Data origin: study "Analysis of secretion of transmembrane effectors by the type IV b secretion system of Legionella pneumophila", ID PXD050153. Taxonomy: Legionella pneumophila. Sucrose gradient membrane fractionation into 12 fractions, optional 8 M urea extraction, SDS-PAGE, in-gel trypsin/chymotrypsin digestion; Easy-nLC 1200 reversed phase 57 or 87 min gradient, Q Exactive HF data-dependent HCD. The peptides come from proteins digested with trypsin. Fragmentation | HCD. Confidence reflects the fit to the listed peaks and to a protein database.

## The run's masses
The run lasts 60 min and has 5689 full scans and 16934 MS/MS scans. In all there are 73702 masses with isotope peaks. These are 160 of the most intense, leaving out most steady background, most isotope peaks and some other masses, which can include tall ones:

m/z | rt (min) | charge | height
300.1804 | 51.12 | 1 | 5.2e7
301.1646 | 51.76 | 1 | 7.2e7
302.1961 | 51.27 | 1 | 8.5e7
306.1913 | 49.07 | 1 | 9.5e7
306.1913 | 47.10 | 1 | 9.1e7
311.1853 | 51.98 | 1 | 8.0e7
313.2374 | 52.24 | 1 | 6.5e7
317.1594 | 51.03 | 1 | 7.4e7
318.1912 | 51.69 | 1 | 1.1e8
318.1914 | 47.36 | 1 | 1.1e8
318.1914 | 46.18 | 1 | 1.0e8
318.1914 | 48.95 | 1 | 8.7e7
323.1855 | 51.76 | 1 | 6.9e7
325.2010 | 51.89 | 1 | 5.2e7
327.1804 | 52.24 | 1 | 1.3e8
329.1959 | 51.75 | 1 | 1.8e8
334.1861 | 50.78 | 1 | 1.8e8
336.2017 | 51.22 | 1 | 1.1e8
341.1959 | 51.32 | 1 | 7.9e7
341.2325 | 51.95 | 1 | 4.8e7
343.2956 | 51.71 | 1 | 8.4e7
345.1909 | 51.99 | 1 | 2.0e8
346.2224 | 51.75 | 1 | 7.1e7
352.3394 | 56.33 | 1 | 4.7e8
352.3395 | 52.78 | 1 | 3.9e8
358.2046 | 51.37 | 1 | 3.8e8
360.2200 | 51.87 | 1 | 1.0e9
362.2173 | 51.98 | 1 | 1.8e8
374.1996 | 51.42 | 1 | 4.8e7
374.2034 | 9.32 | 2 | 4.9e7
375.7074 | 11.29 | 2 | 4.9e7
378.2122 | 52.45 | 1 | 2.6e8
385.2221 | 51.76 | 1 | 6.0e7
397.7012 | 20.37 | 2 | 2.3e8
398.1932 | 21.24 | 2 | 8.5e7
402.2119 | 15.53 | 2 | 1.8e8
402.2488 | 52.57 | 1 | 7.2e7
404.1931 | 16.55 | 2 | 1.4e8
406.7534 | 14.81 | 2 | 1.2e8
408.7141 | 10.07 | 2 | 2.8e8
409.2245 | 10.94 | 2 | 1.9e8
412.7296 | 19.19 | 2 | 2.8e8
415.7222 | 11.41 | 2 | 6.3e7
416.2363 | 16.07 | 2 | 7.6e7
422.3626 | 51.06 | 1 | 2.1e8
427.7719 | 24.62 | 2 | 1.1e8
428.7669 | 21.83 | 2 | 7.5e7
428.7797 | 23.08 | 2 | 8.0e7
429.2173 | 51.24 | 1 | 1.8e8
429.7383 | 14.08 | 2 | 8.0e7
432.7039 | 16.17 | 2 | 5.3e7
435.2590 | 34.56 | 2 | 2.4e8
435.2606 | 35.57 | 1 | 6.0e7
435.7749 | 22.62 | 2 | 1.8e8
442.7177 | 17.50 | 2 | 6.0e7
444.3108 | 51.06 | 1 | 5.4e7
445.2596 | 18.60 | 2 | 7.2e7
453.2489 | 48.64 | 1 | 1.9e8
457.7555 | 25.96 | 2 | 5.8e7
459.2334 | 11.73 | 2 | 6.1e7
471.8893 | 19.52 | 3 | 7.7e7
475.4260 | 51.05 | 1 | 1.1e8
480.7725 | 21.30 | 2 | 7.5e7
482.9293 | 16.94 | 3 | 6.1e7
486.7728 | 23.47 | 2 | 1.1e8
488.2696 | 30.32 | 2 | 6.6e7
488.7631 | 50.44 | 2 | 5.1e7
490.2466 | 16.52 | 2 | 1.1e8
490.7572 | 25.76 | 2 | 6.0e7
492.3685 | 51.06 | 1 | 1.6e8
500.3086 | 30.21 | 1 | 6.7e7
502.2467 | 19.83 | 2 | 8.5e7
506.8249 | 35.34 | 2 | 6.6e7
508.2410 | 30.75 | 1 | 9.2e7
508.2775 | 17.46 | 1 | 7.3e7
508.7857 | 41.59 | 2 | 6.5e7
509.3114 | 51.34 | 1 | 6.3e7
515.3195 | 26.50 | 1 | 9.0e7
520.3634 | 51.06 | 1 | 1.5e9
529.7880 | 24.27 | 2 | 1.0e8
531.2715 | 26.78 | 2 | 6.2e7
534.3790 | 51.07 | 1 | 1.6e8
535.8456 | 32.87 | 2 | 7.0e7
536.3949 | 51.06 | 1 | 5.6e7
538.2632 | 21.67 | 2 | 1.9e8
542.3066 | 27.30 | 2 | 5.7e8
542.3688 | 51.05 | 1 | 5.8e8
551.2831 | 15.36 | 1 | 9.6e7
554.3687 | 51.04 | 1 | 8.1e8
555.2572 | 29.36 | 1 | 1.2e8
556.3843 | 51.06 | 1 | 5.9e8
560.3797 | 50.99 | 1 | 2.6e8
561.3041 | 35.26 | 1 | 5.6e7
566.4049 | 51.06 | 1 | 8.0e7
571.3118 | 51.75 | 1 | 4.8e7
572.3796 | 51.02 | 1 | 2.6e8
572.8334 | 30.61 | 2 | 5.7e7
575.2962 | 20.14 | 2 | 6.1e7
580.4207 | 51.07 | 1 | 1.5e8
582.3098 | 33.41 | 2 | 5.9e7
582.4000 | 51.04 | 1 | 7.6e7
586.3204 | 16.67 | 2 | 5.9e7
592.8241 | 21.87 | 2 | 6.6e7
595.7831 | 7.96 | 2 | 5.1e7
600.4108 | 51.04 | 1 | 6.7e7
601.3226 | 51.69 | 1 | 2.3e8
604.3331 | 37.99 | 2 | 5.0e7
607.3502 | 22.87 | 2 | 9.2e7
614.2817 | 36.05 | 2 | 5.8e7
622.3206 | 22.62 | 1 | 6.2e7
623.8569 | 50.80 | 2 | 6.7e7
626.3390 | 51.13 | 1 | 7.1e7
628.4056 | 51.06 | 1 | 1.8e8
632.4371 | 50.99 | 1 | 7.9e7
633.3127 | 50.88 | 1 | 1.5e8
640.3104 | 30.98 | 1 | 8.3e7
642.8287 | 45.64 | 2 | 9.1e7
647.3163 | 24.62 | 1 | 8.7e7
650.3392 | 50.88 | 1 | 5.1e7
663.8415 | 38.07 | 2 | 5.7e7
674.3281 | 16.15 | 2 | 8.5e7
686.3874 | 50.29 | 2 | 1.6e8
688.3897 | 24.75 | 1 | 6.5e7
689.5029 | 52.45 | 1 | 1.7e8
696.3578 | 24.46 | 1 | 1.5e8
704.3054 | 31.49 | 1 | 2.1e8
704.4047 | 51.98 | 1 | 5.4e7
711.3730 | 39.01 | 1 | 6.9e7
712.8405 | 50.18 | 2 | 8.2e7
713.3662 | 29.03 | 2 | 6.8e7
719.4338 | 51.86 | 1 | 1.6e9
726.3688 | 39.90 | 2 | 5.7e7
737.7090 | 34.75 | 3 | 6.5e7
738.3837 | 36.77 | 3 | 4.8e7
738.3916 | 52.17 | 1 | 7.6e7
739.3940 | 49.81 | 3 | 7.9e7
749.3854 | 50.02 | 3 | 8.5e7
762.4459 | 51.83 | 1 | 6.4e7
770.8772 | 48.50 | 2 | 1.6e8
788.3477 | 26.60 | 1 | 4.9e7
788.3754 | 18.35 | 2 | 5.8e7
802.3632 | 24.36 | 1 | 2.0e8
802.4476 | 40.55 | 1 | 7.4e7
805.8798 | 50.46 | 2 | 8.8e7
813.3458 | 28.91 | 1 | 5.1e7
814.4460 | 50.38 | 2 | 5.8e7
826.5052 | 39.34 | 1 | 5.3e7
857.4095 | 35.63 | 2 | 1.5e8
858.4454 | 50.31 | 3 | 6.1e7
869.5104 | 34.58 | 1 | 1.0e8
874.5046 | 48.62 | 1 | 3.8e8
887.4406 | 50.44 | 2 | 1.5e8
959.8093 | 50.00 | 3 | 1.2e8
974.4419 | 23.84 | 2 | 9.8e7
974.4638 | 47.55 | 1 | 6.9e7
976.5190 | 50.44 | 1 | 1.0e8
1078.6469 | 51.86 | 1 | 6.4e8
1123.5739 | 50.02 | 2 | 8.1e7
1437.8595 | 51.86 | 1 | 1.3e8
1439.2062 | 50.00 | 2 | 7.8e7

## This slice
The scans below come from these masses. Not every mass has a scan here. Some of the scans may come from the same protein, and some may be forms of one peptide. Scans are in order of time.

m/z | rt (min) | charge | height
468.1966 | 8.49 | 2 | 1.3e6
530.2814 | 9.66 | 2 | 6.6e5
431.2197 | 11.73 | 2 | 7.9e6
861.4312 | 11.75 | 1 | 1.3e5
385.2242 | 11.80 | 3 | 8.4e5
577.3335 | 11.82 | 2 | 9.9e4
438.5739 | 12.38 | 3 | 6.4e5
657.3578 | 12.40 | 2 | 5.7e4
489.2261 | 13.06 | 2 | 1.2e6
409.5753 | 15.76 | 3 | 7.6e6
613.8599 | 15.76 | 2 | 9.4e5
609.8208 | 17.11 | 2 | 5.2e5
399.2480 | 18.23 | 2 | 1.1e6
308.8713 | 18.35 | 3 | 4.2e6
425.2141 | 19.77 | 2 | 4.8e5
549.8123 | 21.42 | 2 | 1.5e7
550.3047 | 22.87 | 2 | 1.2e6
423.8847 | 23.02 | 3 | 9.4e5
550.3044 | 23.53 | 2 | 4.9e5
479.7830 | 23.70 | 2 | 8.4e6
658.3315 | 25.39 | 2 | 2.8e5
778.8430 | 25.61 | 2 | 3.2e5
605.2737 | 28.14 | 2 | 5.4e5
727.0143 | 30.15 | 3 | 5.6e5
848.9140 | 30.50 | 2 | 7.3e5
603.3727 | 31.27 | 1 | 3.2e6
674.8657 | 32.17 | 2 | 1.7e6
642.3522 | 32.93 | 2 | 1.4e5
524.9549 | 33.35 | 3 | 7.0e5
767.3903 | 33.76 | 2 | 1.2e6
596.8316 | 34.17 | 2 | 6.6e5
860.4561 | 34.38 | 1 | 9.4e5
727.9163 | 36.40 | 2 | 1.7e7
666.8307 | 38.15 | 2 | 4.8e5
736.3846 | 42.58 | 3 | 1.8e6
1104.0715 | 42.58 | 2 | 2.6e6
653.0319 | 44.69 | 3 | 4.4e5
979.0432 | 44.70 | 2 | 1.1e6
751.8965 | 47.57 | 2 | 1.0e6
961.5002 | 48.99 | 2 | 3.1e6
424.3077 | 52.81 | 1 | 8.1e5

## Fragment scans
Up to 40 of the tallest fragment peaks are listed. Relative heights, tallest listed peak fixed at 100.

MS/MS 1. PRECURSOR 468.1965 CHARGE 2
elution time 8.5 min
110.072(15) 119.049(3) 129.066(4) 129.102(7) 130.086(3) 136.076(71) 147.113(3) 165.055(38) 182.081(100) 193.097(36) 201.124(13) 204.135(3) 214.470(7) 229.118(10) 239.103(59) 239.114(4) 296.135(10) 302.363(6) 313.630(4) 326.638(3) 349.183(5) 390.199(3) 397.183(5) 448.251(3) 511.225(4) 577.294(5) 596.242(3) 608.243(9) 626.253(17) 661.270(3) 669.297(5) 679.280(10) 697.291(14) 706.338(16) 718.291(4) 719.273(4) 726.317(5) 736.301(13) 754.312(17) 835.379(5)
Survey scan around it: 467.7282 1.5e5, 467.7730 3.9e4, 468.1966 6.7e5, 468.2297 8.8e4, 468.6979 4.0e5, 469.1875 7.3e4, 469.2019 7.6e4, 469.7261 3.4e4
Peak assignments:
110.072	imm(H)
129.066	int(AG)
136.076	imm(Y)
182.081	y1+
239.103	y2+
239.114	int(HT)
296.135	b3+
313.630	b6++
397.183	b4+
511.225	b5+
608.243	b6-H2O+
626.253	b6+
669.297	a7+
679.280	b7-H2O+
697.291	b7+
726.317	a8+
736.301	b8-H2O+
754.312	b8+
Best match: TGHTNDAGY
Chance of being right: 99%
Protein: serine-type D-Ala-D-Ala carboxypeptidase (JBK99_02155, A0A4T1ZLM0)

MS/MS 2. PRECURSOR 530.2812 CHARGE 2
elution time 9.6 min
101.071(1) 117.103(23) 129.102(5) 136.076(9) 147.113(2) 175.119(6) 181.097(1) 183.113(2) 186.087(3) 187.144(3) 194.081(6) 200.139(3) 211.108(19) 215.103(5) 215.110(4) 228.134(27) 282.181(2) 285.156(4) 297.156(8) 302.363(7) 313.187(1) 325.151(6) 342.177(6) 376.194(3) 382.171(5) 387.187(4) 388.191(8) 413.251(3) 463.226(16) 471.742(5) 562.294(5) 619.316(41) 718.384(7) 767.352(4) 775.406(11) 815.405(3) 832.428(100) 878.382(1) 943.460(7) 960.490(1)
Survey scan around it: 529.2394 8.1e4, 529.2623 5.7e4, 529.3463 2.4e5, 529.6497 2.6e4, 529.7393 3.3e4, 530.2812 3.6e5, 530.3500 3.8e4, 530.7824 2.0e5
Peak assignments:
101.071	imm(Q)
175.119	y1+
186.087	int(QG)
200.139	a2+
211.108	b2-NH3+
228.134	b2+
285.156	b3+
313.187	int(GVGV)
325.151	b4-NH3+
342.177	b4+
376.194	y3+
463.226	y4+
471.742	y10-H2O++
562.294	y5+
619.316	y6+
718.384	y7+
775.406	y8+
815.405	y9-NH3+
832.428	y9+
943.460	y10-NH3+
960.490	y10+
Best match: VQGGVGVSSNR
Chance of being right: 99%
Protein: Outer membrane beta-barrel protein (JBJ86_02020, A0AAN5PDM5)

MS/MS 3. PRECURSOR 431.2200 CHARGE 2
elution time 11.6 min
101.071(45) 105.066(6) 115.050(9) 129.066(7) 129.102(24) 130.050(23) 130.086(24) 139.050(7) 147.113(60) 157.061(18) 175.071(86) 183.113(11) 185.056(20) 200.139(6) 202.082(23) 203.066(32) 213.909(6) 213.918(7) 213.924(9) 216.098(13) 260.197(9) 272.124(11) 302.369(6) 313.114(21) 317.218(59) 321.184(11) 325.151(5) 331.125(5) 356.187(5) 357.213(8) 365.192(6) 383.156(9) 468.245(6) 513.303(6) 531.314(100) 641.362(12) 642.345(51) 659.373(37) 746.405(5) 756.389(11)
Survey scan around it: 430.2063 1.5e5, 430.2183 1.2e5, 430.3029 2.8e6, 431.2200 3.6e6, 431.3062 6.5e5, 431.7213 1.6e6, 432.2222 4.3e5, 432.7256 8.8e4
Peak assignments:
101.071	imm(Q)
129.102	y1-H2O+
130.086	y1-NH3+
147.113	y1+
175.071	a2+
185.056	b2-H2O+
203.066	b2+
216.098	int(SQ)
260.197	y2+
272.124	int(VDG)
313.114	b3-H2O+
317.218	y3+
321.184	y6-H2O++
331.125	b3+
365.192	y7-NH3++
513.303	y5-H2O+
531.314	y5+
641.362	y6-H2O+
642.345	y6-NH3+
659.373	y6+
746.405	y7+
Best match: DSQVDGIK
Chance of being right: 99%
Protein: serine-type D-Ala-D-Ala carboxypeptidase (JBK99_02155, A0A4T1ZLM0)

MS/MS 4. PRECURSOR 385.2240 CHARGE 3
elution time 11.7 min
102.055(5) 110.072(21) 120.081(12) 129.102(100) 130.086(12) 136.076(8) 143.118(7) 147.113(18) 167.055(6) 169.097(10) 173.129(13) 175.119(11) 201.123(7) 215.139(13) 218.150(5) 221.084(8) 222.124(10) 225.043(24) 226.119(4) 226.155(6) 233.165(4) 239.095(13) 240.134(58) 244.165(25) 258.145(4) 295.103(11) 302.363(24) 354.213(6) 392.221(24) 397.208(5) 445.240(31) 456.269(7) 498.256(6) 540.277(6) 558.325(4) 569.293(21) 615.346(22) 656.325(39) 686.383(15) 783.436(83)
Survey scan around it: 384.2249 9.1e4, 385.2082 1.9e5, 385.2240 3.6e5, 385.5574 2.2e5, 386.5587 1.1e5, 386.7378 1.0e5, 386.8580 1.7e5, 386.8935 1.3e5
Peak assignments:
102.055	imm(E)
129.102	y1-H2O+
130.086	y1-NH3+
147.113	y1+
215.139	a2+
226.119	int(PAG)
226.155	y2-H2O+
240.134	int(GIS-H2O)
244.165	y2+
258.145	int(GIS)
354.213	int(KPAG)
392.221	y8++
445.240	y4+
456.269	y9++
540.277	int(PAGISN)
558.325	y5+
615.346	y6+
686.383	y7+
783.436	y8+
Best match: IEKPAGISNPK
Chance of being right: 99%
Protein: Serine protein kinase (JBJ86_04250, A0A131N591)
Looks chimeric with: LSATSYK (2+, m/z 385.21): b2+ 201.123, y3+ 397.208, y4+ 498.256, y5+ 569.293, y6+ 656.325

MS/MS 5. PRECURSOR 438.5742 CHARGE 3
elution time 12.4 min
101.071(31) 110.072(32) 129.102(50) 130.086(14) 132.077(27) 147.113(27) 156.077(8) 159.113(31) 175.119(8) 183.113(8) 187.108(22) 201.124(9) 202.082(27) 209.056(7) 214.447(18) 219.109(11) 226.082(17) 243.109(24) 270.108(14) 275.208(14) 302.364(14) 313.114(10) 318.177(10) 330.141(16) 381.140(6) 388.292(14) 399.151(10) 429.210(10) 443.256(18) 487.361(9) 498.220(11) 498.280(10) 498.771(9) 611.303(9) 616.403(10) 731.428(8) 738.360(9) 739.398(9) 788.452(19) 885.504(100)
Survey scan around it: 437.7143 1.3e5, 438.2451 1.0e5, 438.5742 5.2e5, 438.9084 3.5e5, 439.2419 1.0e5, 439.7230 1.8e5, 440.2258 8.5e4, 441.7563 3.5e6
Peak assignments:
101.071	imm(Q)
129.102	y1-H2O+
130.086	y1-NH3+
147.113	y1+
159.113	a2+
187.108	b2+
202.082	int(SN)
243.109	int(NQ)
270.108	int(PGD)
275.208	y2+
330.141	int(SNQ)
388.292	y3+
399.151	int(PGDE)
429.210	b4+
443.256	y8++
487.361	y4+
498.220	int(PGDEV)
498.280	y9-H2O++
498.771	y9-NH3++
611.303	int(PGDEVL)
616.403	y5+
731.428	y6+
788.452	y7+
885.504	y8+
Best match: VSNQPGDEVLKK
Chance of being right: 99%
Protein: Sel1 repeat family protein (JBJ86_03240, A0AAN5PG60)

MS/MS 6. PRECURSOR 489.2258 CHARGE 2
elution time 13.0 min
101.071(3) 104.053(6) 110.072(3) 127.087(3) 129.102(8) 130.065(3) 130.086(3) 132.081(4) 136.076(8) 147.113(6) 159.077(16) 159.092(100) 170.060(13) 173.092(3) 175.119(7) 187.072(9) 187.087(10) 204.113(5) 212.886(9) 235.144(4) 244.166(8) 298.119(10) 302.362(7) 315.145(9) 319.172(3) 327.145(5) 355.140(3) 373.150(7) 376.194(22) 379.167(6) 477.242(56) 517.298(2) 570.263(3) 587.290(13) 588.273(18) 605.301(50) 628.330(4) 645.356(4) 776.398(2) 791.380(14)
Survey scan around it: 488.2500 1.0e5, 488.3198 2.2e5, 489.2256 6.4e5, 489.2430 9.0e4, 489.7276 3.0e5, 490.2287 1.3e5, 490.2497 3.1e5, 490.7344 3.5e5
Peak assignments:
101.071	imm(Q)
159.077	a2+
159.092	imm(W)
175.119	y1+
187.072	b2+
315.145	int(WQ)
319.172	y3+
355.140	b3-H2O+
373.150	b3+
376.194	y4+
477.242	y5+
587.290	y6-H2O+
588.273	y6-NH3+
605.301	y6+
791.380	y7+
Best match: DAWQTGGSR
Chance of being right: 99%
Protein: serine-type D-Ala-D-Ala carboxypeptidase (JBK99_02155, A0A4T1ZLM0)

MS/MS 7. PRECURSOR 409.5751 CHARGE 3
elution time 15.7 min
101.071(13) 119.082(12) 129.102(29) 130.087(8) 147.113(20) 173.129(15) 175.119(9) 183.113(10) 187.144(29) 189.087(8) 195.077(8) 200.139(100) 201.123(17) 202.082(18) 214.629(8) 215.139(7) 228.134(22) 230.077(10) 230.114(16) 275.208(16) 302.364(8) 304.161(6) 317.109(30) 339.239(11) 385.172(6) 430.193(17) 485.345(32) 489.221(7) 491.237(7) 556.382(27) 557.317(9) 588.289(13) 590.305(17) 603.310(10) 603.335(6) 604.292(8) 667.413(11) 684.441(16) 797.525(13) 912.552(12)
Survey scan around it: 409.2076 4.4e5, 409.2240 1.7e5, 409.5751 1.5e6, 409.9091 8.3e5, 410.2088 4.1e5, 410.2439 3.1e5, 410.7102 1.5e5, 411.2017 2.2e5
Peak assignments:
101.071	imm(Q)
129.102	y1-H2O+
130.087	y1-NH3+
147.113	y1+
173.129	a2+
183.113	b2-H2O+
201.123	b2+
275.208	y2+
317.109	int(SND)
339.239	int(PIK)
430.193	b4+
485.345	y4+
556.382	y5+
557.317	y10++
667.413	y6-NH3+
684.441	y6+
797.525	y7+
912.552	y8+
Best match: ISNDLQAPIKK
Chance of being right: 99%
Protein: serine-type D-Ala-D-Ala carboxypeptidase (JBK99_02155, A0A4T1ZLM0)

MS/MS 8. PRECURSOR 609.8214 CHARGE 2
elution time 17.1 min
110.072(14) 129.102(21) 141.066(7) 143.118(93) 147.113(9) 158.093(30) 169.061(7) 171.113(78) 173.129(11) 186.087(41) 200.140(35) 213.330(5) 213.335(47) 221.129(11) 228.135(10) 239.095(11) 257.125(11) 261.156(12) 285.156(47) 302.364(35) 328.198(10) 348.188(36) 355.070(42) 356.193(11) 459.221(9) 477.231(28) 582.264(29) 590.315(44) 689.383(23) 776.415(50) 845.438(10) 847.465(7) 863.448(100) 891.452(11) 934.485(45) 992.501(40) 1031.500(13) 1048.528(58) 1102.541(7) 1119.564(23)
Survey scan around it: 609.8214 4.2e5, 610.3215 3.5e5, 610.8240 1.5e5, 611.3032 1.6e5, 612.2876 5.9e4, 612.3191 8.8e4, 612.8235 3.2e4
Peak assignments: none made
Best match: not identified

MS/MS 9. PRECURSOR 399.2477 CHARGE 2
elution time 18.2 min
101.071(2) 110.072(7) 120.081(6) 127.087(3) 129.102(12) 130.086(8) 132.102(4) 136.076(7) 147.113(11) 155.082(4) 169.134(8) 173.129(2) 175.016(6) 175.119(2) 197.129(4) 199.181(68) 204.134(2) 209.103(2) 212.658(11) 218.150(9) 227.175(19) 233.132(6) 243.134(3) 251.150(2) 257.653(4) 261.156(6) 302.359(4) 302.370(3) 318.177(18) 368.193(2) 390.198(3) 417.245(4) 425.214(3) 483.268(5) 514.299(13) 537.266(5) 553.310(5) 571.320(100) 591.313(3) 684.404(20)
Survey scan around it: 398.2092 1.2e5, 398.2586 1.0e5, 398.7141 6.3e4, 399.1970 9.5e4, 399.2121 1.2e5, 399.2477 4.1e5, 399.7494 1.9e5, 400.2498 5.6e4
Peak assignments:
127.087	int(GP-CO)
129.102	y1-H2O+
130.086	y1-NH3+
147.113	y1+
155.082	int(GP)
169.134	int(PV-CO)
197.129	int(PV)
199.181	a2+
204.134	y2+
227.175	b2+
257.653	y6++
261.156	y3+
318.177	y4+
368.193	int(PVGGG)
417.245	y5+
514.299	y6+
571.320	y7+
684.404	y8+
Best match: LLGPVGGGK
Chance of being right: 99%
Protein: Serine protein kinase (JBJ86_04250, A0A131N591)

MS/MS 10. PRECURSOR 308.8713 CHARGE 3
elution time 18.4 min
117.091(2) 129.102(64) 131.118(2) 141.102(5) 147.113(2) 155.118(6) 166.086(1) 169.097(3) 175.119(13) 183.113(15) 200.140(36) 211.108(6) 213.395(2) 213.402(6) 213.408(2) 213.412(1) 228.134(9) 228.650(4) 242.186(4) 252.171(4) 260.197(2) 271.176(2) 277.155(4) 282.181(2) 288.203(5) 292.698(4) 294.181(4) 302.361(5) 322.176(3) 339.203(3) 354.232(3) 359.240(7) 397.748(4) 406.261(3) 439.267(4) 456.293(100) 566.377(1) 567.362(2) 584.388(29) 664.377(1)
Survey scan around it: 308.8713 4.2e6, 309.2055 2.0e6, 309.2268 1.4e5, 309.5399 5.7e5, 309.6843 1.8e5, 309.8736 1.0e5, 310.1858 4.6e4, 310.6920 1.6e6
Peak assignments:
129.102	y1-H2O+
147.113	y1+
228.650	b4++
271.176	y7+++
292.698	b5++
397.748	y7-NH3++
406.261	y7++
439.267	b4-NH3+
456.293	b4+
566.377	b5-H2O+
567.362	b5-NH3+
584.388	b5+
Best match: LRVSKPPK
Chance of being right: 80%
Protein: DNA ligase (ligA, A0A2S6F253), if the peptide is right

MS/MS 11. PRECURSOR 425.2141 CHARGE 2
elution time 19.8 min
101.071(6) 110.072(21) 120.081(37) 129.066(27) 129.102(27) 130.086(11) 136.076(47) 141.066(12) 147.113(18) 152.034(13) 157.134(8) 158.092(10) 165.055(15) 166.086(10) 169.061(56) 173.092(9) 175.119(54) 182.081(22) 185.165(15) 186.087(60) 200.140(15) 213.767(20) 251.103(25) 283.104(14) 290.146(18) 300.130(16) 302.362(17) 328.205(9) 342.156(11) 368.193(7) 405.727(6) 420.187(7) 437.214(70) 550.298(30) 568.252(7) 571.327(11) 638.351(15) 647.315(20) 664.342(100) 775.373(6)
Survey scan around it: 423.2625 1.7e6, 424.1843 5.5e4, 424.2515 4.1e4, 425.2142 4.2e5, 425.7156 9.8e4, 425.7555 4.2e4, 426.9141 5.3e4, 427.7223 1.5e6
Peak assignments:
101.071	imm(Q)
120.081	imm(F)
158.092	a2+
169.061	b2-NH3+
175.119	y1+
186.087	b2+
283.104	b3-NH3+
290.146	y2+
300.130	b3+
420.187	y3-NH3+
437.214	y3+
550.298	y4+
647.315	y5-NH3+
664.342	y5+
775.373	y6-NH3+
Best match: GQNIFDR
Chance of being right: 99%
Protein: Serine protein kinase (JBJ86_04250, A0A131N591)

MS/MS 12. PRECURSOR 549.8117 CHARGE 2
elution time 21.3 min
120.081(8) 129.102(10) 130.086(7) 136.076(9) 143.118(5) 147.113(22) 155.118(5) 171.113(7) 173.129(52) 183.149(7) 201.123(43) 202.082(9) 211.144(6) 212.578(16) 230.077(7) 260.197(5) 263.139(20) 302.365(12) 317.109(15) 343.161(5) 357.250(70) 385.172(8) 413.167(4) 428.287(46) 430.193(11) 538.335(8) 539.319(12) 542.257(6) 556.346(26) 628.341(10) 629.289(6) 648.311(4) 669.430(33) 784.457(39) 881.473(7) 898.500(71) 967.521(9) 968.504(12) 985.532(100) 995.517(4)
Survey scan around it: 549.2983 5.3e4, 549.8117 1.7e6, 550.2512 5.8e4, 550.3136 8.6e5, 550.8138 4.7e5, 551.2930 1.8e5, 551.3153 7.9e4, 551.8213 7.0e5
Relative to scan 7, the neutral mass is about 128.09 Da lighter. The peaks in common include that scan's b2+, b4+ and y1+. Moved by the same mass: scan 7's y4+ to 357.250 (y3+ here), y5+ to 428.287 (y4+ here), y6+ to 556.346 (y5+ here), y7+ to 669.430 (y6+ here), y8+ to 784.457 (y7+ here).
Peak assignments:
129.102	y1-H2O+
130.086	y1-NH3+
147.113	y1+
173.129	a2+
183.149	int(PI-CO)
201.123	b2+
202.082	int(SN)
211.144	int(PI)
230.077	int(ND)
260.197	y2+
317.109	int(SND)
343.161	int(NDL)
357.250	y3+
413.167	b4-NH3+
428.287	y4+
430.193	b4+
539.319	y5-NH3+
556.346	y5+
669.430	y6+
784.457	y7+
881.473	y8-NH3+
898.500	y8+
967.521	y9-H2O+
968.504	y9-NH3+
985.532	y9+
Best match: ISNDLQAPIK
Chance of being right: 99%
Protein: serine-type D-Ala-D-Ala carboxypeptidase (JBK99_02155, A0A4T1ZLM0)

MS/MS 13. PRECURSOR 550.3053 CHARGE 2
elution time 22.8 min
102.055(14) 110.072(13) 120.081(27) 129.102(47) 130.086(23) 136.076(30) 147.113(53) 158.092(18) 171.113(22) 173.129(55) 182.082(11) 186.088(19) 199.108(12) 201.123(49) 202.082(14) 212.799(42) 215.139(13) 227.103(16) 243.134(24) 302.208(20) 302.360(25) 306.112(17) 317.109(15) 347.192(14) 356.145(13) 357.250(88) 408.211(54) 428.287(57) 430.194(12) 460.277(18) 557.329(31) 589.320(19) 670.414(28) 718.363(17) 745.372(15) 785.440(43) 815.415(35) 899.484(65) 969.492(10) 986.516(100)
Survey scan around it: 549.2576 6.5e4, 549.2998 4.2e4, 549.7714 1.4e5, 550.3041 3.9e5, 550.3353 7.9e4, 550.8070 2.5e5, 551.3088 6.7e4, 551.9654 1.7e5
Relative to scan 12, this peptide measures about 0.99 Da heavier. Shared peaks include that scan's b2+, b4+, y1+, y3+ and y4+. Shifted by that mass: scan 12's y5+ to 557.329, y6+ to 670.414, y7+ to 785.440, y8+ to 899.484, y9+ to 986.516.
Peak assignments:
129.102	y1-H2O+
130.086	y1-NH3+
147.113	y1+
173.129	a2+
201.123	b2+
202.082	int(SN)
215.139	int(LQ(+0.98)-CO)
243.134	int(LQ(+0.98))
317.109	int(SND)
357.250	y3+
428.287	y4+
430.194	b4+
557.329	y5+
670.414	y6+
785.440	y7+
899.484	y8+
969.492	y9-NH3+
986.516	y9+
Best match: ISNDLQ(+0.98)APIK
Chance of being right: 99%
Protein: serine-type D-Ala-D-Ala carboxypeptidase (JBK99_02155, A0A4T1ZLM0)

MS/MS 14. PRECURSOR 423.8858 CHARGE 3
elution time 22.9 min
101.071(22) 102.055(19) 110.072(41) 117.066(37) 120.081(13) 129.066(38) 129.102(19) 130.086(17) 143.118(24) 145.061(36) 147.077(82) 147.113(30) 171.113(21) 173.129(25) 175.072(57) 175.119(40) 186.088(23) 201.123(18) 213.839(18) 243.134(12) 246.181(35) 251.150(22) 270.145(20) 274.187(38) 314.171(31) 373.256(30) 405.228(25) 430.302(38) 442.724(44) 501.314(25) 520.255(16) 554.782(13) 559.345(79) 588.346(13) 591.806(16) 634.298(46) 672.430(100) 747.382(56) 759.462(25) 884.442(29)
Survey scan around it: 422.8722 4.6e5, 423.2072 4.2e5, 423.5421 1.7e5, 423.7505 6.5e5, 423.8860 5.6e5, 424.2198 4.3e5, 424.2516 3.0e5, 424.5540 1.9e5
Peak assignments:
101.071	imm(Q)
110.072	imm(H)
117.066	a2+
145.061	b2+
175.119	y1+
274.187	y2+
405.228	y3+
442.724	y7++
520.255	y4+
554.782	y9-NH3++
591.806	y10++
634.298	y5+
747.382	y6+
884.442	y7+
Best match: SGQIHLNDMVR
Chance of being right: 99%
Protein: serine-type D-Ala-D-Ala carboxypeptidase (JBK99_02155, A0A4T1ZLM0)

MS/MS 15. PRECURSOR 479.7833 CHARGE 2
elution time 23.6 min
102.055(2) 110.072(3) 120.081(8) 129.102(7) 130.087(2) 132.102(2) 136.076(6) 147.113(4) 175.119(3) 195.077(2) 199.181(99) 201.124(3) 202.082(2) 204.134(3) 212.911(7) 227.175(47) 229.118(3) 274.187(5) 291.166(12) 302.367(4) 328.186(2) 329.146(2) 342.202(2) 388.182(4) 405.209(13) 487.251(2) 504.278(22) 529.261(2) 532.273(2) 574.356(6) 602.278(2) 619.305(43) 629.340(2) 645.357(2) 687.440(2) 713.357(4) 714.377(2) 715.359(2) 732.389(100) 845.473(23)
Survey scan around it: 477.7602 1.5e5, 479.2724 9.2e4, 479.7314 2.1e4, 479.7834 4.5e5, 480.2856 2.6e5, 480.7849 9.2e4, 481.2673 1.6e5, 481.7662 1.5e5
Peak assignments:
129.102	y1-H2O+
130.087	y1-NH3+
147.113	y1+
199.181	a2+
201.124	int(ID-CO)
202.082	int(NS)
204.134	y2+
227.175	b2+
229.118	int(ID)
291.166	y3+
328.186	int(IDV)
329.146	int(DVN)
342.202	int(LID)
388.182	y4-NH3+
405.209	y4+
487.251	y5-NH3+
504.278	y5+
602.278	y6-NH3+
619.305	y6+
714.377	y7-H2O+
715.359	y7-NH3+
732.389	y7+
845.473	y8+
Best match: ILIDVNSGK
Chance of being right: 99%
Protein: serine-type D-Ala-D-Ala carboxypeptidase (JBK99_02155, A0A4T1ZLM0)

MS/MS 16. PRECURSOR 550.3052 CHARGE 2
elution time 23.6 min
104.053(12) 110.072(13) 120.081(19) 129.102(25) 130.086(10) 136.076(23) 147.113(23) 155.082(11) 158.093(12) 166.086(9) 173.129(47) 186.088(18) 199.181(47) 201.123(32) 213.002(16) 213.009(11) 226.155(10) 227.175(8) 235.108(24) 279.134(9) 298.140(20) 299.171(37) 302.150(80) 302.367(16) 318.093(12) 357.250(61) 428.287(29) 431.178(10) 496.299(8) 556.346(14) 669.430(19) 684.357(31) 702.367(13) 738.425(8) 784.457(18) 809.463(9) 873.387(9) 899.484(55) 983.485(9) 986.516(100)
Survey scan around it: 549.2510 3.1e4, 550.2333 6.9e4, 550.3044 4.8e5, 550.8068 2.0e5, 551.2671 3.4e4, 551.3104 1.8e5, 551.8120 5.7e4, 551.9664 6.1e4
Same precursor as scan 13. A modification may sit on another residue here, which would move the fragments between the two sites. The peaks in common include that scan's b2+, y1+, y3+, y4+, y8+ and y9+.
Peak assignments:
129.102	y1-H2O+
130.086	y1-NH3+
147.113	y1+
173.129	a2+
201.123	b2+
298.140	b3-H2O+
318.093	int(SN(+0.98)D)
357.250	y3+
428.287	y4+
431.178	b4+
556.346	y5+
669.430	y6+
784.457	y7+
899.484	y8+
986.516	y9+
Best match: ISN(+0.98)DLQAPIK
Chance of being right: 99%
Protein: serine-type D-Ala-D-Ala carboxypeptidase (JBK99_02155, A0A4T1ZLM0)

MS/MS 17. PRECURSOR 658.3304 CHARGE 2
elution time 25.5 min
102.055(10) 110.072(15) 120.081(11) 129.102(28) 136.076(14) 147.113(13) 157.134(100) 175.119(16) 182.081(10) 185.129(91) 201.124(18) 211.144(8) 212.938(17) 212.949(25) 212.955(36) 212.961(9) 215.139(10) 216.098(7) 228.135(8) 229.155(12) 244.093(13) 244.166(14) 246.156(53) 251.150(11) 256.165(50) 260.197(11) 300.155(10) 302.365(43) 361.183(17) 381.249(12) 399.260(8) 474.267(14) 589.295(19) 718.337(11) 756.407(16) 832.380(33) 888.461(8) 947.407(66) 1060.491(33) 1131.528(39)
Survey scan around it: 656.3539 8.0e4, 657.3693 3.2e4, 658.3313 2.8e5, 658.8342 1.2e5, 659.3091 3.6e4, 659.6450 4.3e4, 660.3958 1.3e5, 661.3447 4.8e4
Peak assignments:
102.055	imm(E)
157.134	a2+
175.119	y1+
185.129	b2+
216.098	int(NE-CO)
244.093	int(NE)
246.156	y2+
256.165	b3+
300.155	int(ALD)
361.183	y3+
474.267	y4+
589.295	y5+
718.337	y6+
832.380	y7+
947.407	y8+
1060.491	y9+
1131.528	y10+
Best match: ALALDNEDIDAR
Chance of being right: 99%
Protein: Tetratricopeptide repeat protein (JBJ86_15250, A0AAN5PIM5)

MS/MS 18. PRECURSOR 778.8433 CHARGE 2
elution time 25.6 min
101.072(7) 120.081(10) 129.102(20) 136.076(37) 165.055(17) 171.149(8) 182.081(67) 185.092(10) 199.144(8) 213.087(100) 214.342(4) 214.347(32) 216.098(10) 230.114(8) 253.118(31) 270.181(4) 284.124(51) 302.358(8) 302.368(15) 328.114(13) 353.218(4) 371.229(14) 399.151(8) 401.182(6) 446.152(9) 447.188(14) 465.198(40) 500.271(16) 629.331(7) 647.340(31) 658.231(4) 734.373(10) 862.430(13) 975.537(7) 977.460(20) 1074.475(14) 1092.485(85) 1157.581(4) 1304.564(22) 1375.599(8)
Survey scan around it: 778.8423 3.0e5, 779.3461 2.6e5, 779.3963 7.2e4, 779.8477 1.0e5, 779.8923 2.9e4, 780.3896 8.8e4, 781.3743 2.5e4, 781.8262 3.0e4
Peak assignments:
101.072	imm(Q)
120.081	imm(F)
136.076	imm(Y)
182.081	y1+
185.092	int(DP-CO)
213.087	int(DP)
216.098	int(SQ)
253.118	y2+
284.124	int(PDA)
328.114	int(DDP)
353.218	b3-H2O+
371.229	b3+
399.151	int(DPDA)
446.152	int(SQDD)
447.188	y4-H2O+
465.198	y4+
500.271	b4+
629.331	b5-H2O+
647.340	b5+
734.373	b6+
862.430	b7+
977.460	b8+
1074.475	b9-H2O+
1092.485	b9+
1304.564	b11+
1375.599	b12+
Best match: KLEEFSQDDPDAY
Chance of being right: 99%
Protein: Serine protein kinase (JBJ86_04250, A0A131N591)

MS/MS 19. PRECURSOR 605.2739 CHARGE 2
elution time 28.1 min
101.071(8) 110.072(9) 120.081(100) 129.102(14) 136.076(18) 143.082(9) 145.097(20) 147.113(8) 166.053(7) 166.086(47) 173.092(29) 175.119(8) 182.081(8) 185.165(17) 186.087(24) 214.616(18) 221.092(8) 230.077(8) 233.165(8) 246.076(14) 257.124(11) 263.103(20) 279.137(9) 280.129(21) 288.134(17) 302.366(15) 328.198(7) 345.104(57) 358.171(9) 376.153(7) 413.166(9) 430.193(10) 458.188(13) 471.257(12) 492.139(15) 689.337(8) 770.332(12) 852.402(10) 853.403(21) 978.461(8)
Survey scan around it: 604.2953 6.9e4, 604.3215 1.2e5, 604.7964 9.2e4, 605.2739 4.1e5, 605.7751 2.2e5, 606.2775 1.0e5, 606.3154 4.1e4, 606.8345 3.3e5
Peak assignments:
120.081	imm(F)
143.082	int(AA)
145.097	a2+
166.086	y1+
173.092	b2+
186.087	int(AN)
257.124	int(AAN)
263.103	y2-NH3+
280.129	y2+
358.171	b4+
458.188	int(NLDD)
471.257	b5+
770.332	b8-H2O+
Best match: TAANLDDSAANF
Chance of being right: 90%
Protein: Sel1 repeat family protein (JBJ86_03240, A0AAN5PG60)

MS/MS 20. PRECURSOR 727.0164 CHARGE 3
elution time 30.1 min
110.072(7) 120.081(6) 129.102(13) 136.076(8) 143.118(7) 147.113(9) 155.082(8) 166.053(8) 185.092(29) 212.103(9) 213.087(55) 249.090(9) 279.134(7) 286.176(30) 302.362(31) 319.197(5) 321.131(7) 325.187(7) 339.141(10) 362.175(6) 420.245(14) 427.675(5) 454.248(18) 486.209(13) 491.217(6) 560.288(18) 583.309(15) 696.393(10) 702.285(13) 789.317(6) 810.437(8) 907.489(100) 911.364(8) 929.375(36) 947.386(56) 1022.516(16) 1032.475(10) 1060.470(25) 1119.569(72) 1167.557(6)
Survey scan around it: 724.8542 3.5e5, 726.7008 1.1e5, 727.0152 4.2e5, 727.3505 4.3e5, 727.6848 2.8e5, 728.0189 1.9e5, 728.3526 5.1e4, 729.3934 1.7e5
Peak assignments:
110.072	imm(H)
120.081	imm(F)
129.102	y1-H2O+
136.076	imm(Y)
147.113	y1+
185.092	int(PD-CO)
212.103	int(PN)
213.087	int(PD)
319.197	y3+
321.131	b3-H2O+
325.187	int(PNL)
339.141	b3+
420.245	y4+
454.248	y8++
486.209	b4+
560.288	y10++
583.309	y5+
696.393	y6+
702.285	b6+
789.317	b7+
810.437	y7+
907.489	y8+
929.375	b9-H2O+
947.386	b9+
1022.516	y9+
1032.475	a10+
1060.470	b10+
1119.569	y10+
Best match: NSHFTDSTGLPDPNLYTTAK
Chance of being right: 99%
Protein: serine-type D-Ala-D-Ala carboxypeptidase (JBK99_02155, A0A4T1ZLM0)

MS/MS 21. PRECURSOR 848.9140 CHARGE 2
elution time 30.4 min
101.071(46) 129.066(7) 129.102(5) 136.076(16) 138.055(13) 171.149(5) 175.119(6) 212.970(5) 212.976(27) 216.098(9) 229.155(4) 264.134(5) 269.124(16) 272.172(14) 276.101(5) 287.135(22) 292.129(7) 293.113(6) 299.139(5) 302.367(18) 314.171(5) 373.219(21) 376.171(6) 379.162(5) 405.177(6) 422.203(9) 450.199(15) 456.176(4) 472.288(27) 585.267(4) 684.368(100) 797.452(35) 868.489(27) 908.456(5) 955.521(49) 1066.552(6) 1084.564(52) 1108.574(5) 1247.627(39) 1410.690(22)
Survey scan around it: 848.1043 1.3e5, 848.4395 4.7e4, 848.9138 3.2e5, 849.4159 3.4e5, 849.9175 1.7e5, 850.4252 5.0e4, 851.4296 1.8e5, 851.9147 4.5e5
Peak assignments:
101.071	imm(Q)
136.076	imm(Y)
175.119	y1+
216.098	int(SQ)
264.134	int(QY-CO)
269.124	b3-H2O+
272.172	y2+
287.135	b3+
292.129	int(QY)
293.113	int(YE)
373.219	y3+
379.162	int(SQY)
422.203	a4+
450.199	b4+
456.176	int(YYE)
472.288	y4+
684.368	y6+
797.452	y7+
868.489	y8+
955.521	y9+
1066.552	y10-H2O+
1084.564	y10+
1247.627	y11+
1410.690	y12+
Best match: ASQYYESALPDVTPR
Chance of being right: 99%
Protein: Outer membrane beta-barrel protein (JBJ86_02020, A0AAN5PDM5)

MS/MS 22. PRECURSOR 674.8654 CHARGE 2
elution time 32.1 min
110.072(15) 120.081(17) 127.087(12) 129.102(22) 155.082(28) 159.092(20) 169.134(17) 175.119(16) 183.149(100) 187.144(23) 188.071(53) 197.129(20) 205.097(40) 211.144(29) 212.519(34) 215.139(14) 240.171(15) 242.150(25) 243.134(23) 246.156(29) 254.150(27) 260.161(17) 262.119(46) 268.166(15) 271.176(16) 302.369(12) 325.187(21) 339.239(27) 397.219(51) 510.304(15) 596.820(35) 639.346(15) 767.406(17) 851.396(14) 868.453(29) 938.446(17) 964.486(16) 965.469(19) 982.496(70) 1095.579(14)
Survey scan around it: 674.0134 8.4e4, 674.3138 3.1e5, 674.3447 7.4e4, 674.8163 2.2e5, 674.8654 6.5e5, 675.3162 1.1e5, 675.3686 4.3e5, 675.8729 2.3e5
Peak assignments:
110.072	imm(H)
129.102	a2+
242.150	y2-H2O+
243.134	y2-NH3+
254.150	b3+
260.161	y2+
268.166	int(GPI)
325.187	int(PIN)
397.219	y3+
510.304	y4+
596.820	y10++
639.346	y5+
767.406	y6+
868.453	y7+
964.486	y8-H2O+
965.469	y8-NH3+
982.496	y8+
1095.579	y9+
Best match: VGPINTQELHQL
Chance of being right: 99%
Protein: Outer membrane beta-barrel protein (JBJ86_02020, A0AAN5PDM5)

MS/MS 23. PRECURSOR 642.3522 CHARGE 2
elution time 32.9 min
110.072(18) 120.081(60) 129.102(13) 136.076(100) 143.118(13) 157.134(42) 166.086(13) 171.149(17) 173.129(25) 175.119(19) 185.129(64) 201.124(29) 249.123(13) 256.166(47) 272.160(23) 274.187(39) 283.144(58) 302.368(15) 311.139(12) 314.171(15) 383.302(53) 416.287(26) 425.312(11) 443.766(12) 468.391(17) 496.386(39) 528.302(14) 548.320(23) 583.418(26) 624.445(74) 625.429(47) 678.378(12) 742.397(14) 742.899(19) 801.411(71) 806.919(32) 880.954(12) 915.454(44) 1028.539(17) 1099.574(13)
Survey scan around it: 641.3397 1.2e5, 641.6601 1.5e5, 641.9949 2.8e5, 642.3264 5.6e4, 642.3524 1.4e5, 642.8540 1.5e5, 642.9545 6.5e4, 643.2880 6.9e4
Peak assignments:
157.134	a2+
175.119	y1+
185.129	b2+
256.166	b3+
801.411	y7+
915.454	y8+
1028.539	y9+
1099.574	y10+
Best match: ALAINPDDVISR
Chance of being right: 90%
Protein: Tetratricopeptide repeat protein (JBJ86_15250, A0AAN5PIM5)

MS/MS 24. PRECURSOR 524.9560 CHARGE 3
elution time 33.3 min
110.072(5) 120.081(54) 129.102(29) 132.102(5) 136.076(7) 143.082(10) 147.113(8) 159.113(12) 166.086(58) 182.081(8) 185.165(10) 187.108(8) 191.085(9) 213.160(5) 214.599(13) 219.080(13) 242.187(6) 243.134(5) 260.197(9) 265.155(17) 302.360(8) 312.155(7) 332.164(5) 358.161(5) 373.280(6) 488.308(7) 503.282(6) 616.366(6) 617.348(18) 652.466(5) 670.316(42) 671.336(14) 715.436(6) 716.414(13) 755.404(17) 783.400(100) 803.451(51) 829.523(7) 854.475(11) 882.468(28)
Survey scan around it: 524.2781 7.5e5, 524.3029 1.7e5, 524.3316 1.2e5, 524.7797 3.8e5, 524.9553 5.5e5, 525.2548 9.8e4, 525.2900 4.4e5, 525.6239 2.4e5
Peak assignments:
129.102	y1-H2O+
147.113	y1+
242.187	b2+
260.197	y2+
358.161	int(EDL)
373.280	y3+
488.308	y4+
617.348	y5+
671.336	b6+
716.414	y6+
803.451	y7+
Best match: IKEGDQVSVEDLLK
Chance of being right: 99%
Protein: serine-type D-Ala-D-Ala carboxypeptidase (JBK99_02155, A0A4T1ZLM0)

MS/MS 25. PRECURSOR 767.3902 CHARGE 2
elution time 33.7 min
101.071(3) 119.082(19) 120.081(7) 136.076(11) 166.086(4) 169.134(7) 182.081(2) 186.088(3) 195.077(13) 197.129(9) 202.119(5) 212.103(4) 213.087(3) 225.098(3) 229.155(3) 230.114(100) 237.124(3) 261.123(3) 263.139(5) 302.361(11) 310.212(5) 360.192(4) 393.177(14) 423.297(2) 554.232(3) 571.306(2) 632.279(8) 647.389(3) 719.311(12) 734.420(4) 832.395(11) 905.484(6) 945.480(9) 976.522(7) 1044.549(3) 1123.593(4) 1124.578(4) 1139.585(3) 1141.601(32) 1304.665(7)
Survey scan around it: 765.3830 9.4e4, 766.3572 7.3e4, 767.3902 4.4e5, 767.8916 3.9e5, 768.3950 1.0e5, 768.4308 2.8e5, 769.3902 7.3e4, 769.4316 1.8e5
Peak assignments:
101.071	imm(Q)
120.081	imm(F)
136.076	imm(Y)
166.086	y1+
169.134	int(PV-CO)
186.088	int(NA)
197.129	int(PV)
202.119	a2+
212.103	b2-H2O+
213.087	b2-NH3+
225.098	int(SH)
230.114	b2+
237.124	y2+
261.123	int(YP)
310.212	int(PVI)
360.192	int(YPV)
393.177	b3+
423.297	int(PVII)
571.306	y11++
632.279	y6+
647.389	int(PVIISH)
719.311	y7+
832.395	y8+
945.480	y9+
1044.549	y10+
1123.593	y11-H2O+
1124.578	y11-NH3+
1141.601	y11+
1304.665	y12+
Best match: TQYPVIISHSGNAF
Chance of being right: 99%
Protein: Outer membrane beta-barrel protein (JBJ86_02020, A0AAN5PDM5)

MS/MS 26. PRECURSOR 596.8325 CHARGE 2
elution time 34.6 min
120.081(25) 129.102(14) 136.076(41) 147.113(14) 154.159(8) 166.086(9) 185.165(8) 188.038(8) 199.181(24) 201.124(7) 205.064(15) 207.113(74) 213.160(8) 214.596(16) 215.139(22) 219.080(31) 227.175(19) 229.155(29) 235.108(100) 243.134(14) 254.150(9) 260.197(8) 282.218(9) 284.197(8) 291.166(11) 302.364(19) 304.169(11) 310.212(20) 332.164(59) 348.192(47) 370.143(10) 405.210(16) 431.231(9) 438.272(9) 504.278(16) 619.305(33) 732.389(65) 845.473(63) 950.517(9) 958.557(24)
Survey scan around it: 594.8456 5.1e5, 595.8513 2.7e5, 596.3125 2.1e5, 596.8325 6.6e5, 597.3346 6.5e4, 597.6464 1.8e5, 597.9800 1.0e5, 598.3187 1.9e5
Against scan 15, the neutral mass is about 234.10 Da heavier. Shared peaks include scan 15's y1+, y3+, y4+, y5+, y6+, y7+ and y8+.
Peak assignments:
129.102	y1-H2O+
136.076	imm(Y)
147.113	y1+
199.181	int(IL-CO)
207.113	a2+
227.175	int(IL)
235.108	b2+
291.166	y3+
348.192	b3+
405.210	y4+
504.278	y5+
619.305	y6+
732.389	y7+
845.473	y8+
958.557	y9+
Best match: AYILIDVNSGK
Chance of being right: 99%
Protein: serine-type D-Ala-D-Ala carboxypeptidase (JBK99_02155, A0A4T1ZLM0)

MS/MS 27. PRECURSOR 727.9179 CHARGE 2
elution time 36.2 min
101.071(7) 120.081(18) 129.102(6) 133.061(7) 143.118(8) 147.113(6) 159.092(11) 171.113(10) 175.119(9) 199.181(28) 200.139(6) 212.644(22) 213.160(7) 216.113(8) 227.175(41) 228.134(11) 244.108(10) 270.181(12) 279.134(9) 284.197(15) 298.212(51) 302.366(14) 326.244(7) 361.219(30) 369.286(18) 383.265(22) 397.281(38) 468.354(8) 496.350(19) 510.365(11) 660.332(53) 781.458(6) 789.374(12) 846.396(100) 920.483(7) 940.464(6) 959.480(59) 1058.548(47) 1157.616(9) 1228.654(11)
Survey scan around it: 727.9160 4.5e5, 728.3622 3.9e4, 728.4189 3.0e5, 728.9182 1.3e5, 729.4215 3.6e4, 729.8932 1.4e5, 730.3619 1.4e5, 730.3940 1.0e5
Peak assignments:
143.118	int(AV-CO)
171.113	int(AV)
175.119	y1+
199.181	a2+
213.160	int(VL)
227.175	b2+
270.181	int(AVV)
284.197	int(LAV)
298.212	b3+
361.219	y3+
369.286	a4+
383.265	int(LAVV)
397.281	b4+
468.354	a5+
496.350	b5+
660.332	y6+
789.374	y7+
846.396	y8+
959.480	y9+
1058.548	y10+
1157.616	y11+
1228.654	y12+
Best match: LLAVVLGEPSDSVR
Chance of being right: 99%
Protein: serine-type D-Ala-D-Ala carboxypeptidase (JBK99_02155, A0A4T1ZLM0)

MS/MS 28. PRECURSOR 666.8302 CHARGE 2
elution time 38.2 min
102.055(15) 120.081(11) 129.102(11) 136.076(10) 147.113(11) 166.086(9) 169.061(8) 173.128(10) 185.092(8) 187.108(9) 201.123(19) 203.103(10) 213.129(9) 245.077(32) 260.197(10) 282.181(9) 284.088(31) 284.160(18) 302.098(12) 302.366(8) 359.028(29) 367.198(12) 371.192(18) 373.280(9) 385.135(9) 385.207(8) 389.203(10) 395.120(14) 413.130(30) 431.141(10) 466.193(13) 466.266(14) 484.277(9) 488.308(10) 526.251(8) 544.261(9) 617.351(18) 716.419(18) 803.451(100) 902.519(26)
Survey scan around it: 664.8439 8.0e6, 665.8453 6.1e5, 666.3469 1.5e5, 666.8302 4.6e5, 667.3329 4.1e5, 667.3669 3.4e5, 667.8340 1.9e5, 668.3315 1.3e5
Compared with scan 24, this peptide measures about 240.20 Da lighter. The peaks in common include scan 24's y1+, y2+, y3+, y4+, y5+, y6+ and y7+. Shifted by that mass: that scan's b6+ to 431.141 (b4+ here).
Peak assignments:
102.055	a1+
129.102	y1-H2O+
147.113	y1+
169.061	b2-H2O+
187.108	int(VS)
245.077	int(DQ(+0.98))
260.197	y2+
284.088	b3-H2O+
302.098	b3+
373.280	y3+
413.130	b4-H2O+
431.141	b4+
488.308	y4+
617.351	y5+
716.419	y6+
803.451	y7+
902.519	y8+
Best match: EGDQ(+0.98)VSVEDLLK
Chance of being right: 99%
Protein: serine-type D-Ala-D-Ala carboxypeptidase (JBK99_02155, A0A4T1ZLM0)

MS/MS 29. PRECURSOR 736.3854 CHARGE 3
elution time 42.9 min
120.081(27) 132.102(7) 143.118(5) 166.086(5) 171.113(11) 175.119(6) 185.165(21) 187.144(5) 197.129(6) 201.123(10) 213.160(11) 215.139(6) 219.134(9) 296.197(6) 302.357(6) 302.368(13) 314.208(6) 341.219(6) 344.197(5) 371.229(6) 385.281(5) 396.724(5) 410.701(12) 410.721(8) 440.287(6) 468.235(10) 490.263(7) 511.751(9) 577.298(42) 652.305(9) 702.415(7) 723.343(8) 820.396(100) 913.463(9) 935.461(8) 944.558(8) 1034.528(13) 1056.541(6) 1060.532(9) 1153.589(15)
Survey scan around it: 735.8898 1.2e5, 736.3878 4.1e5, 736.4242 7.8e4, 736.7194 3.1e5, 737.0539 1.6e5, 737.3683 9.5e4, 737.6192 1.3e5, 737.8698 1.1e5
Peak assignments:
120.081	imm(F)
143.118	a2+
171.113	b2+
175.119	y1+
187.144	int(LT-CO)
197.129	int(LT-H2O)
215.139	int(LT)
341.219	int(AVGL)
371.229	int(VGLT)
410.701	y7++
440.287	b5+
652.305	y5+
723.343	y6+
820.396	y7+
913.463	b9+
1034.528	y9+
1060.532	b10+
Best match: VAVGLTEDQFITIPAGQYER
Chance of being right: 90%
Protein: serine-type D-Ala-D-Ala carboxypeptidase (JBK99_02155, A0A4T1ZLM0)

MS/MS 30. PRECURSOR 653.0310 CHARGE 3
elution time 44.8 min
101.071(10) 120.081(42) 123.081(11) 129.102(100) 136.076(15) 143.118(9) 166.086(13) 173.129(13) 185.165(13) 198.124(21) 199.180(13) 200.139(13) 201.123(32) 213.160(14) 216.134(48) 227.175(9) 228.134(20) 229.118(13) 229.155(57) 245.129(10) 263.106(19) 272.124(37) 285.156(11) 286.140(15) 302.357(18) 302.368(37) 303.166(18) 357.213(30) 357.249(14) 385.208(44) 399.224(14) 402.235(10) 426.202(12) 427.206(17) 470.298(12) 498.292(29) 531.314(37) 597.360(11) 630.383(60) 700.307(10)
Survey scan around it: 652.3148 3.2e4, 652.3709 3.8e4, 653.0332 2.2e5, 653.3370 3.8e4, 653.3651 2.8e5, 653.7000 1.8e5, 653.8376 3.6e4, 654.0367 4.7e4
Peak assignments:
101.071	imm(Q)
120.081	imm(F)
129.102	a2+
185.165	int(IV-CO)
198.124	int(SK-H2O)
199.180	int(II-CO)
200.139	int(VQ-CO)
201.123	int(DI-CO)
213.160	int(IV)
216.134	int(SK)
227.175	int(II)
228.134	int(VQ)
229.118	int(DI)
229.155	y2+
272.124	b3+
285.156	int(SSK-H2O)
286.140	int(GDI)
303.166	int(SSK)
357.213	a4+
357.249	y3+
385.208	b4+
399.224	int(GDII)
402.235	int(VSSK)
470.298	a5+
498.292	b5+
531.314	y5+
597.360	b6+
630.383	y6+
Best match: VGDIIVQFNNNIVSSKPL
Chance of being right: 90%
Protein: serine-type D-Ala-D-Ala carboxypeptidase (JBK99_02155, A0A4T1ZLM0)

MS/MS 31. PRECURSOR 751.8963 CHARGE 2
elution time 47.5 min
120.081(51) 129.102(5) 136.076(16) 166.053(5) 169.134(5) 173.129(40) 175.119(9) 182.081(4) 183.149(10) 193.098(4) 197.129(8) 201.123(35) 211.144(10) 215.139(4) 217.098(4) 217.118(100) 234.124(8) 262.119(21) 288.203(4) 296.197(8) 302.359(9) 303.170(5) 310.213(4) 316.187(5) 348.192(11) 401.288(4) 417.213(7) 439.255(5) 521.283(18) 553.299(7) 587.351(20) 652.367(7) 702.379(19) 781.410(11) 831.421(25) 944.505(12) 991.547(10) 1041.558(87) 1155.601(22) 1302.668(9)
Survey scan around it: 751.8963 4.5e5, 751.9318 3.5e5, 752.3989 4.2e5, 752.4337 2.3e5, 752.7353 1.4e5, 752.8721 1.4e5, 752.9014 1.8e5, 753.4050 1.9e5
Peak assignments:
120.081	imm(F)
173.129	a2+
175.119	y1+
183.149	int(PL-CO)
201.123	b2+
211.144	int(PL)
234.124	int(FN-CO)
262.119	int(FN)
288.203	y2+
348.192	b3+
401.288	y3+
521.283	y9++
587.351	y5+
702.379	y6+
831.421	y7+
944.505	y8+
1041.558	y9+
1155.601	y10+
1302.668	y11+
Best match: SLFNPLEDGELLR
Chance of being right: 99%
Protein: Serine protein kinase (JBJ86_04250, A0A131N591)

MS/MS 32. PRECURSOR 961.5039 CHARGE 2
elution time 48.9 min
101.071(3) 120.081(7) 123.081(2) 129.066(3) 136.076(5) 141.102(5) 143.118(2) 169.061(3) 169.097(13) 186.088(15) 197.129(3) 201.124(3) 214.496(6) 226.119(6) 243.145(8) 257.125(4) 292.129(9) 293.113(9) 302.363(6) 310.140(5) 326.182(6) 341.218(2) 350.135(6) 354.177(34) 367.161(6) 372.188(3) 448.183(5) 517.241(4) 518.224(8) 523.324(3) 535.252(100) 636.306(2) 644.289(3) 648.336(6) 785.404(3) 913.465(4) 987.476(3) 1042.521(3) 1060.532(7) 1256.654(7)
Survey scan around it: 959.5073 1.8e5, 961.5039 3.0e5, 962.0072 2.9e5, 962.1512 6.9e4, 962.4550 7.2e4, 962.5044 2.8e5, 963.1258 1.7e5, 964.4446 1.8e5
Relative to scan 29, the neutral mass is about 285.14 Da lighter. The peaks in common include that scan's b9+ and b10+. Moved by the same mass: scan 29's y5+ to 367.161 (y3+ here), y7+ to 535.252 (y5+ here).
Peak assignments:
101.071	imm(Q)
120.081	imm(F)
129.066	int(AG)
136.076	imm(Y)
141.102	int(PA-CO)
143.118	a2+
169.097	int(PA)
186.088	int(GQ)
226.119	int(PAG)
257.125	int(AGQ)
292.129	y2-H2O+
293.113	y2-NH3+
310.140	y2+
341.218	int(AVGL)
350.135	y3-NH3+
354.177	int(PAGQ)
367.161	y3+
518.224	y5-NH3+
523.324	b6-H2O+
535.252	y5+
648.336	y6+
785.404	b8+
913.465	b9+
1042.521	b10-H2O+
1060.532	b10+
1256.654	b12-H2O+
Best match: VAVGLTEDQFITIPAGQY
Chance of being right: 90%
Protein: serine-type D-Ala-D-Ala carboxypeptidase (JBK99_02155, A0A4T1ZLM0)

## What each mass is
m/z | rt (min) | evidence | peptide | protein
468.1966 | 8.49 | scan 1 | TGHTNDAGY | serine-type D-Ala-D-Ala carboxypeptidase (A0A4T1ZLM0)
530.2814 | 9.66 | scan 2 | VQGGVGVSSNR | Outer membrane beta-barrel protein (A0AAN5PDM5)
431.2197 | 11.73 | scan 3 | DSQVDGIK | serine-type D-Ala-D-Ala carboxypeptidase (A0A4T1ZLM0)
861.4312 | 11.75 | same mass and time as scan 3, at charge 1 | DSQVDGIK | serine-type D-Ala-D-Ala carboxypeptidase (A0A4T1ZLM0)
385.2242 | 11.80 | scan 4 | IEKPAGISNPK | Serine protein kinase (A0A131N591)
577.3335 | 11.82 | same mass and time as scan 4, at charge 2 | IEKPAGISNPK | Serine protein kinase (A0A131N591)
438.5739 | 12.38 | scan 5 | VSNQPGDEVLKK | Sel1 repeat family protein (A0AAN5PG60)
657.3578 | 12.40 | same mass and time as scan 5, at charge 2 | VSNQPGDEVLKK | Sel1 repeat family protein (A0AAN5PG60)
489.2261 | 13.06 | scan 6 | DAWQTGGSR | serine-type D-Ala-D-Ala carboxypeptidase (A0A4T1ZLM0)
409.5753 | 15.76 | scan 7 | ISNDLQAPIKK | serine-type D-Ala-D-Ala carboxypeptidase (A0A4T1ZLM0)
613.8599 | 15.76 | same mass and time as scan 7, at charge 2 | ISNDLQAPIKK | serine-type D-Ala-D-Ala carboxypeptidase (A0A4T1ZLM0)
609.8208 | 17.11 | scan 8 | unknown | -
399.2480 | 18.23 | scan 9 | LLGPVGGGK | Serine protein kinase (A0A131N591)
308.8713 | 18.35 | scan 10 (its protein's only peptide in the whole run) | LRVSKPPK (uncertain) | ligA, if the peptide is right (rests on one peptide)
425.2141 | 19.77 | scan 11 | GQNIFDR | Serine protein kinase (A0A131N591)
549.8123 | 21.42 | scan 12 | ISNDLQAPIK | serine-type D-Ala-D-Ala carboxypeptidase (A0A4T1ZLM0)
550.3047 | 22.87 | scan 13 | ISNDLQ(+0.98)APIK | serine-type D-Ala-D-Ala carboxypeptidase (A0A4T1ZLM0)
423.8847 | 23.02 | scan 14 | SGQIHLNDMVR | serine-type D-Ala-D-Ala carboxypeptidase (A0A4T1ZLM0)
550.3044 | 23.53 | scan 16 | ISN(+0.98)DLQAPIK | serine-type D-Ala-D-Ala carboxypeptidase (A0A4T1ZLM0)
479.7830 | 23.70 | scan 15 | ILIDVNSGK | serine-type D-Ala-D-Ala carboxypeptidase (A0A4T1ZLM0)
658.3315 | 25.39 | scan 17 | ALALDNEDIDAR | Tetratricopeptide repeat protein (A0AAN5PIM5)
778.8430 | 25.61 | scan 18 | KLEEFSQDDPDAY | Serine protein kinase (A0A131N591)
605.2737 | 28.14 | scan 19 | TAANLDDSAANF | Sel1 repeat family protein (A0AAN5PG60)
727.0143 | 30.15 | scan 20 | NSHFTDSTGLPDPNLYTTAK | serine-type D-Ala-D-Ala carboxypeptidase (A0A4T1ZLM0)
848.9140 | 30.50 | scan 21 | ASQYYESALPDVTPR | Outer membrane beta-barrel protein (A0AAN5PDM5)
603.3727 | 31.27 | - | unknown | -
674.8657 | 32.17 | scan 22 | VGPINTQELHQL | Outer membrane beta-barrel protein (A0AAN5PDM5)
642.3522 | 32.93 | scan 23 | ALAINPDDVISR | Tetratricopeptide repeat protein (A0AAN5PIM5)
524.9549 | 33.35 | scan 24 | IKEGDQVSVEDLLK | serine-type D-Ala-D-Ala carboxypeptidase (A0A4T1ZLM0)
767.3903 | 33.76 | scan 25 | TQYPVIISHSGNAF | Outer membrane beta-barrel protein (A0AAN5PDM5)
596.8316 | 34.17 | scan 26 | AYILIDVNSGK | serine-type D-Ala-D-Ala carboxypeptidase (A0A4T1ZLM0)
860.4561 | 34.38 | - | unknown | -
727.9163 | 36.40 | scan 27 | LLAVVLGEPSDSVR | serine-type D-Ala-D-Ala carboxypeptidase (A0A4T1ZLM0)
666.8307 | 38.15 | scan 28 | EGDQ(+0.98)VSVEDLLK | serine-type D-Ala-D-Ala carboxypeptidase (A0A4T1ZLM0)
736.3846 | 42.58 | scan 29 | VAVGLTEDQFITIPAGQYER | serine-type D-Ala-D-Ala carboxypeptidase (A0A4T1ZLM0)
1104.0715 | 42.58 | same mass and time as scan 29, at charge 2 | VAVGLTEDQFITIPAGQYER | serine-type D-Ala-D-Ala carboxypeptidase (A0A4T1ZLM0)
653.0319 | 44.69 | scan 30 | VGDIIVQFNNNIVSSKPL | serine-type D-Ala-D-Ala carboxypeptidase (A0A4T1ZLM0)
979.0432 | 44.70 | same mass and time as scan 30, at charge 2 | VGDIIVQFNNNIVSSKPL | serine-type D-Ala-D-Ala carboxypeptidase (A0A4T1ZLM0)
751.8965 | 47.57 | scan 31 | SLFNPLEDGELLR | Serine protein kinase (A0A131N591)
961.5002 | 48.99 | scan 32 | VAVGLTEDQFITIPAGQY | serine-type D-Ala-D-Ala carboxypeptidase (A0A4T1ZLM0)
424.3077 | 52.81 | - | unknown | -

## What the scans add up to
- Scans 1, 3, 6, 7, 12, 13, 14, 15, 16, 20, 24, 26, 27, 28, 29, 30 and 32: 15 peptides of serine-type D-Ala-D-Ala carboxypeptidase (JBK99_02155, A0A4T1ZLM0). These scans cover residues 82-92, 123-133, 137-145, 148-161, 201-220, 262-278, 291-304, 344-363, 370-380 and 384-401 of its 430 residues.
- Scans 2, 21, 22 and 25: 4 peptides of Outer membrane beta-barrel protein (JBJ86_02020, A0AAN5PDM5). These scans cover residues 85-98, 102-113 and 287-312 of its 389 residues.
- Scans 4, 9, 11, 18 and 31: 5 peptides of Serine protein kinase (JBJ86_04250, A0A131N591). These scans cover residues 111-119, 149-161, 232-244, 498-504 and 539-549 of its 643 residues.
- Scans 5 and 19: 2 peptides of Sel1 repeat family protein (JBJ86_03240, A0AAN5PG60). These scans cover residues 24-35 and 69-80 of its 197 residues.
- Scans 17 and 23: 2 peptides of Tetratricopeptide repeat protein (JBJ86_15250, A0AAN5PIM5). These scans cover residues 235-246 and 337-348 of its 571 residues.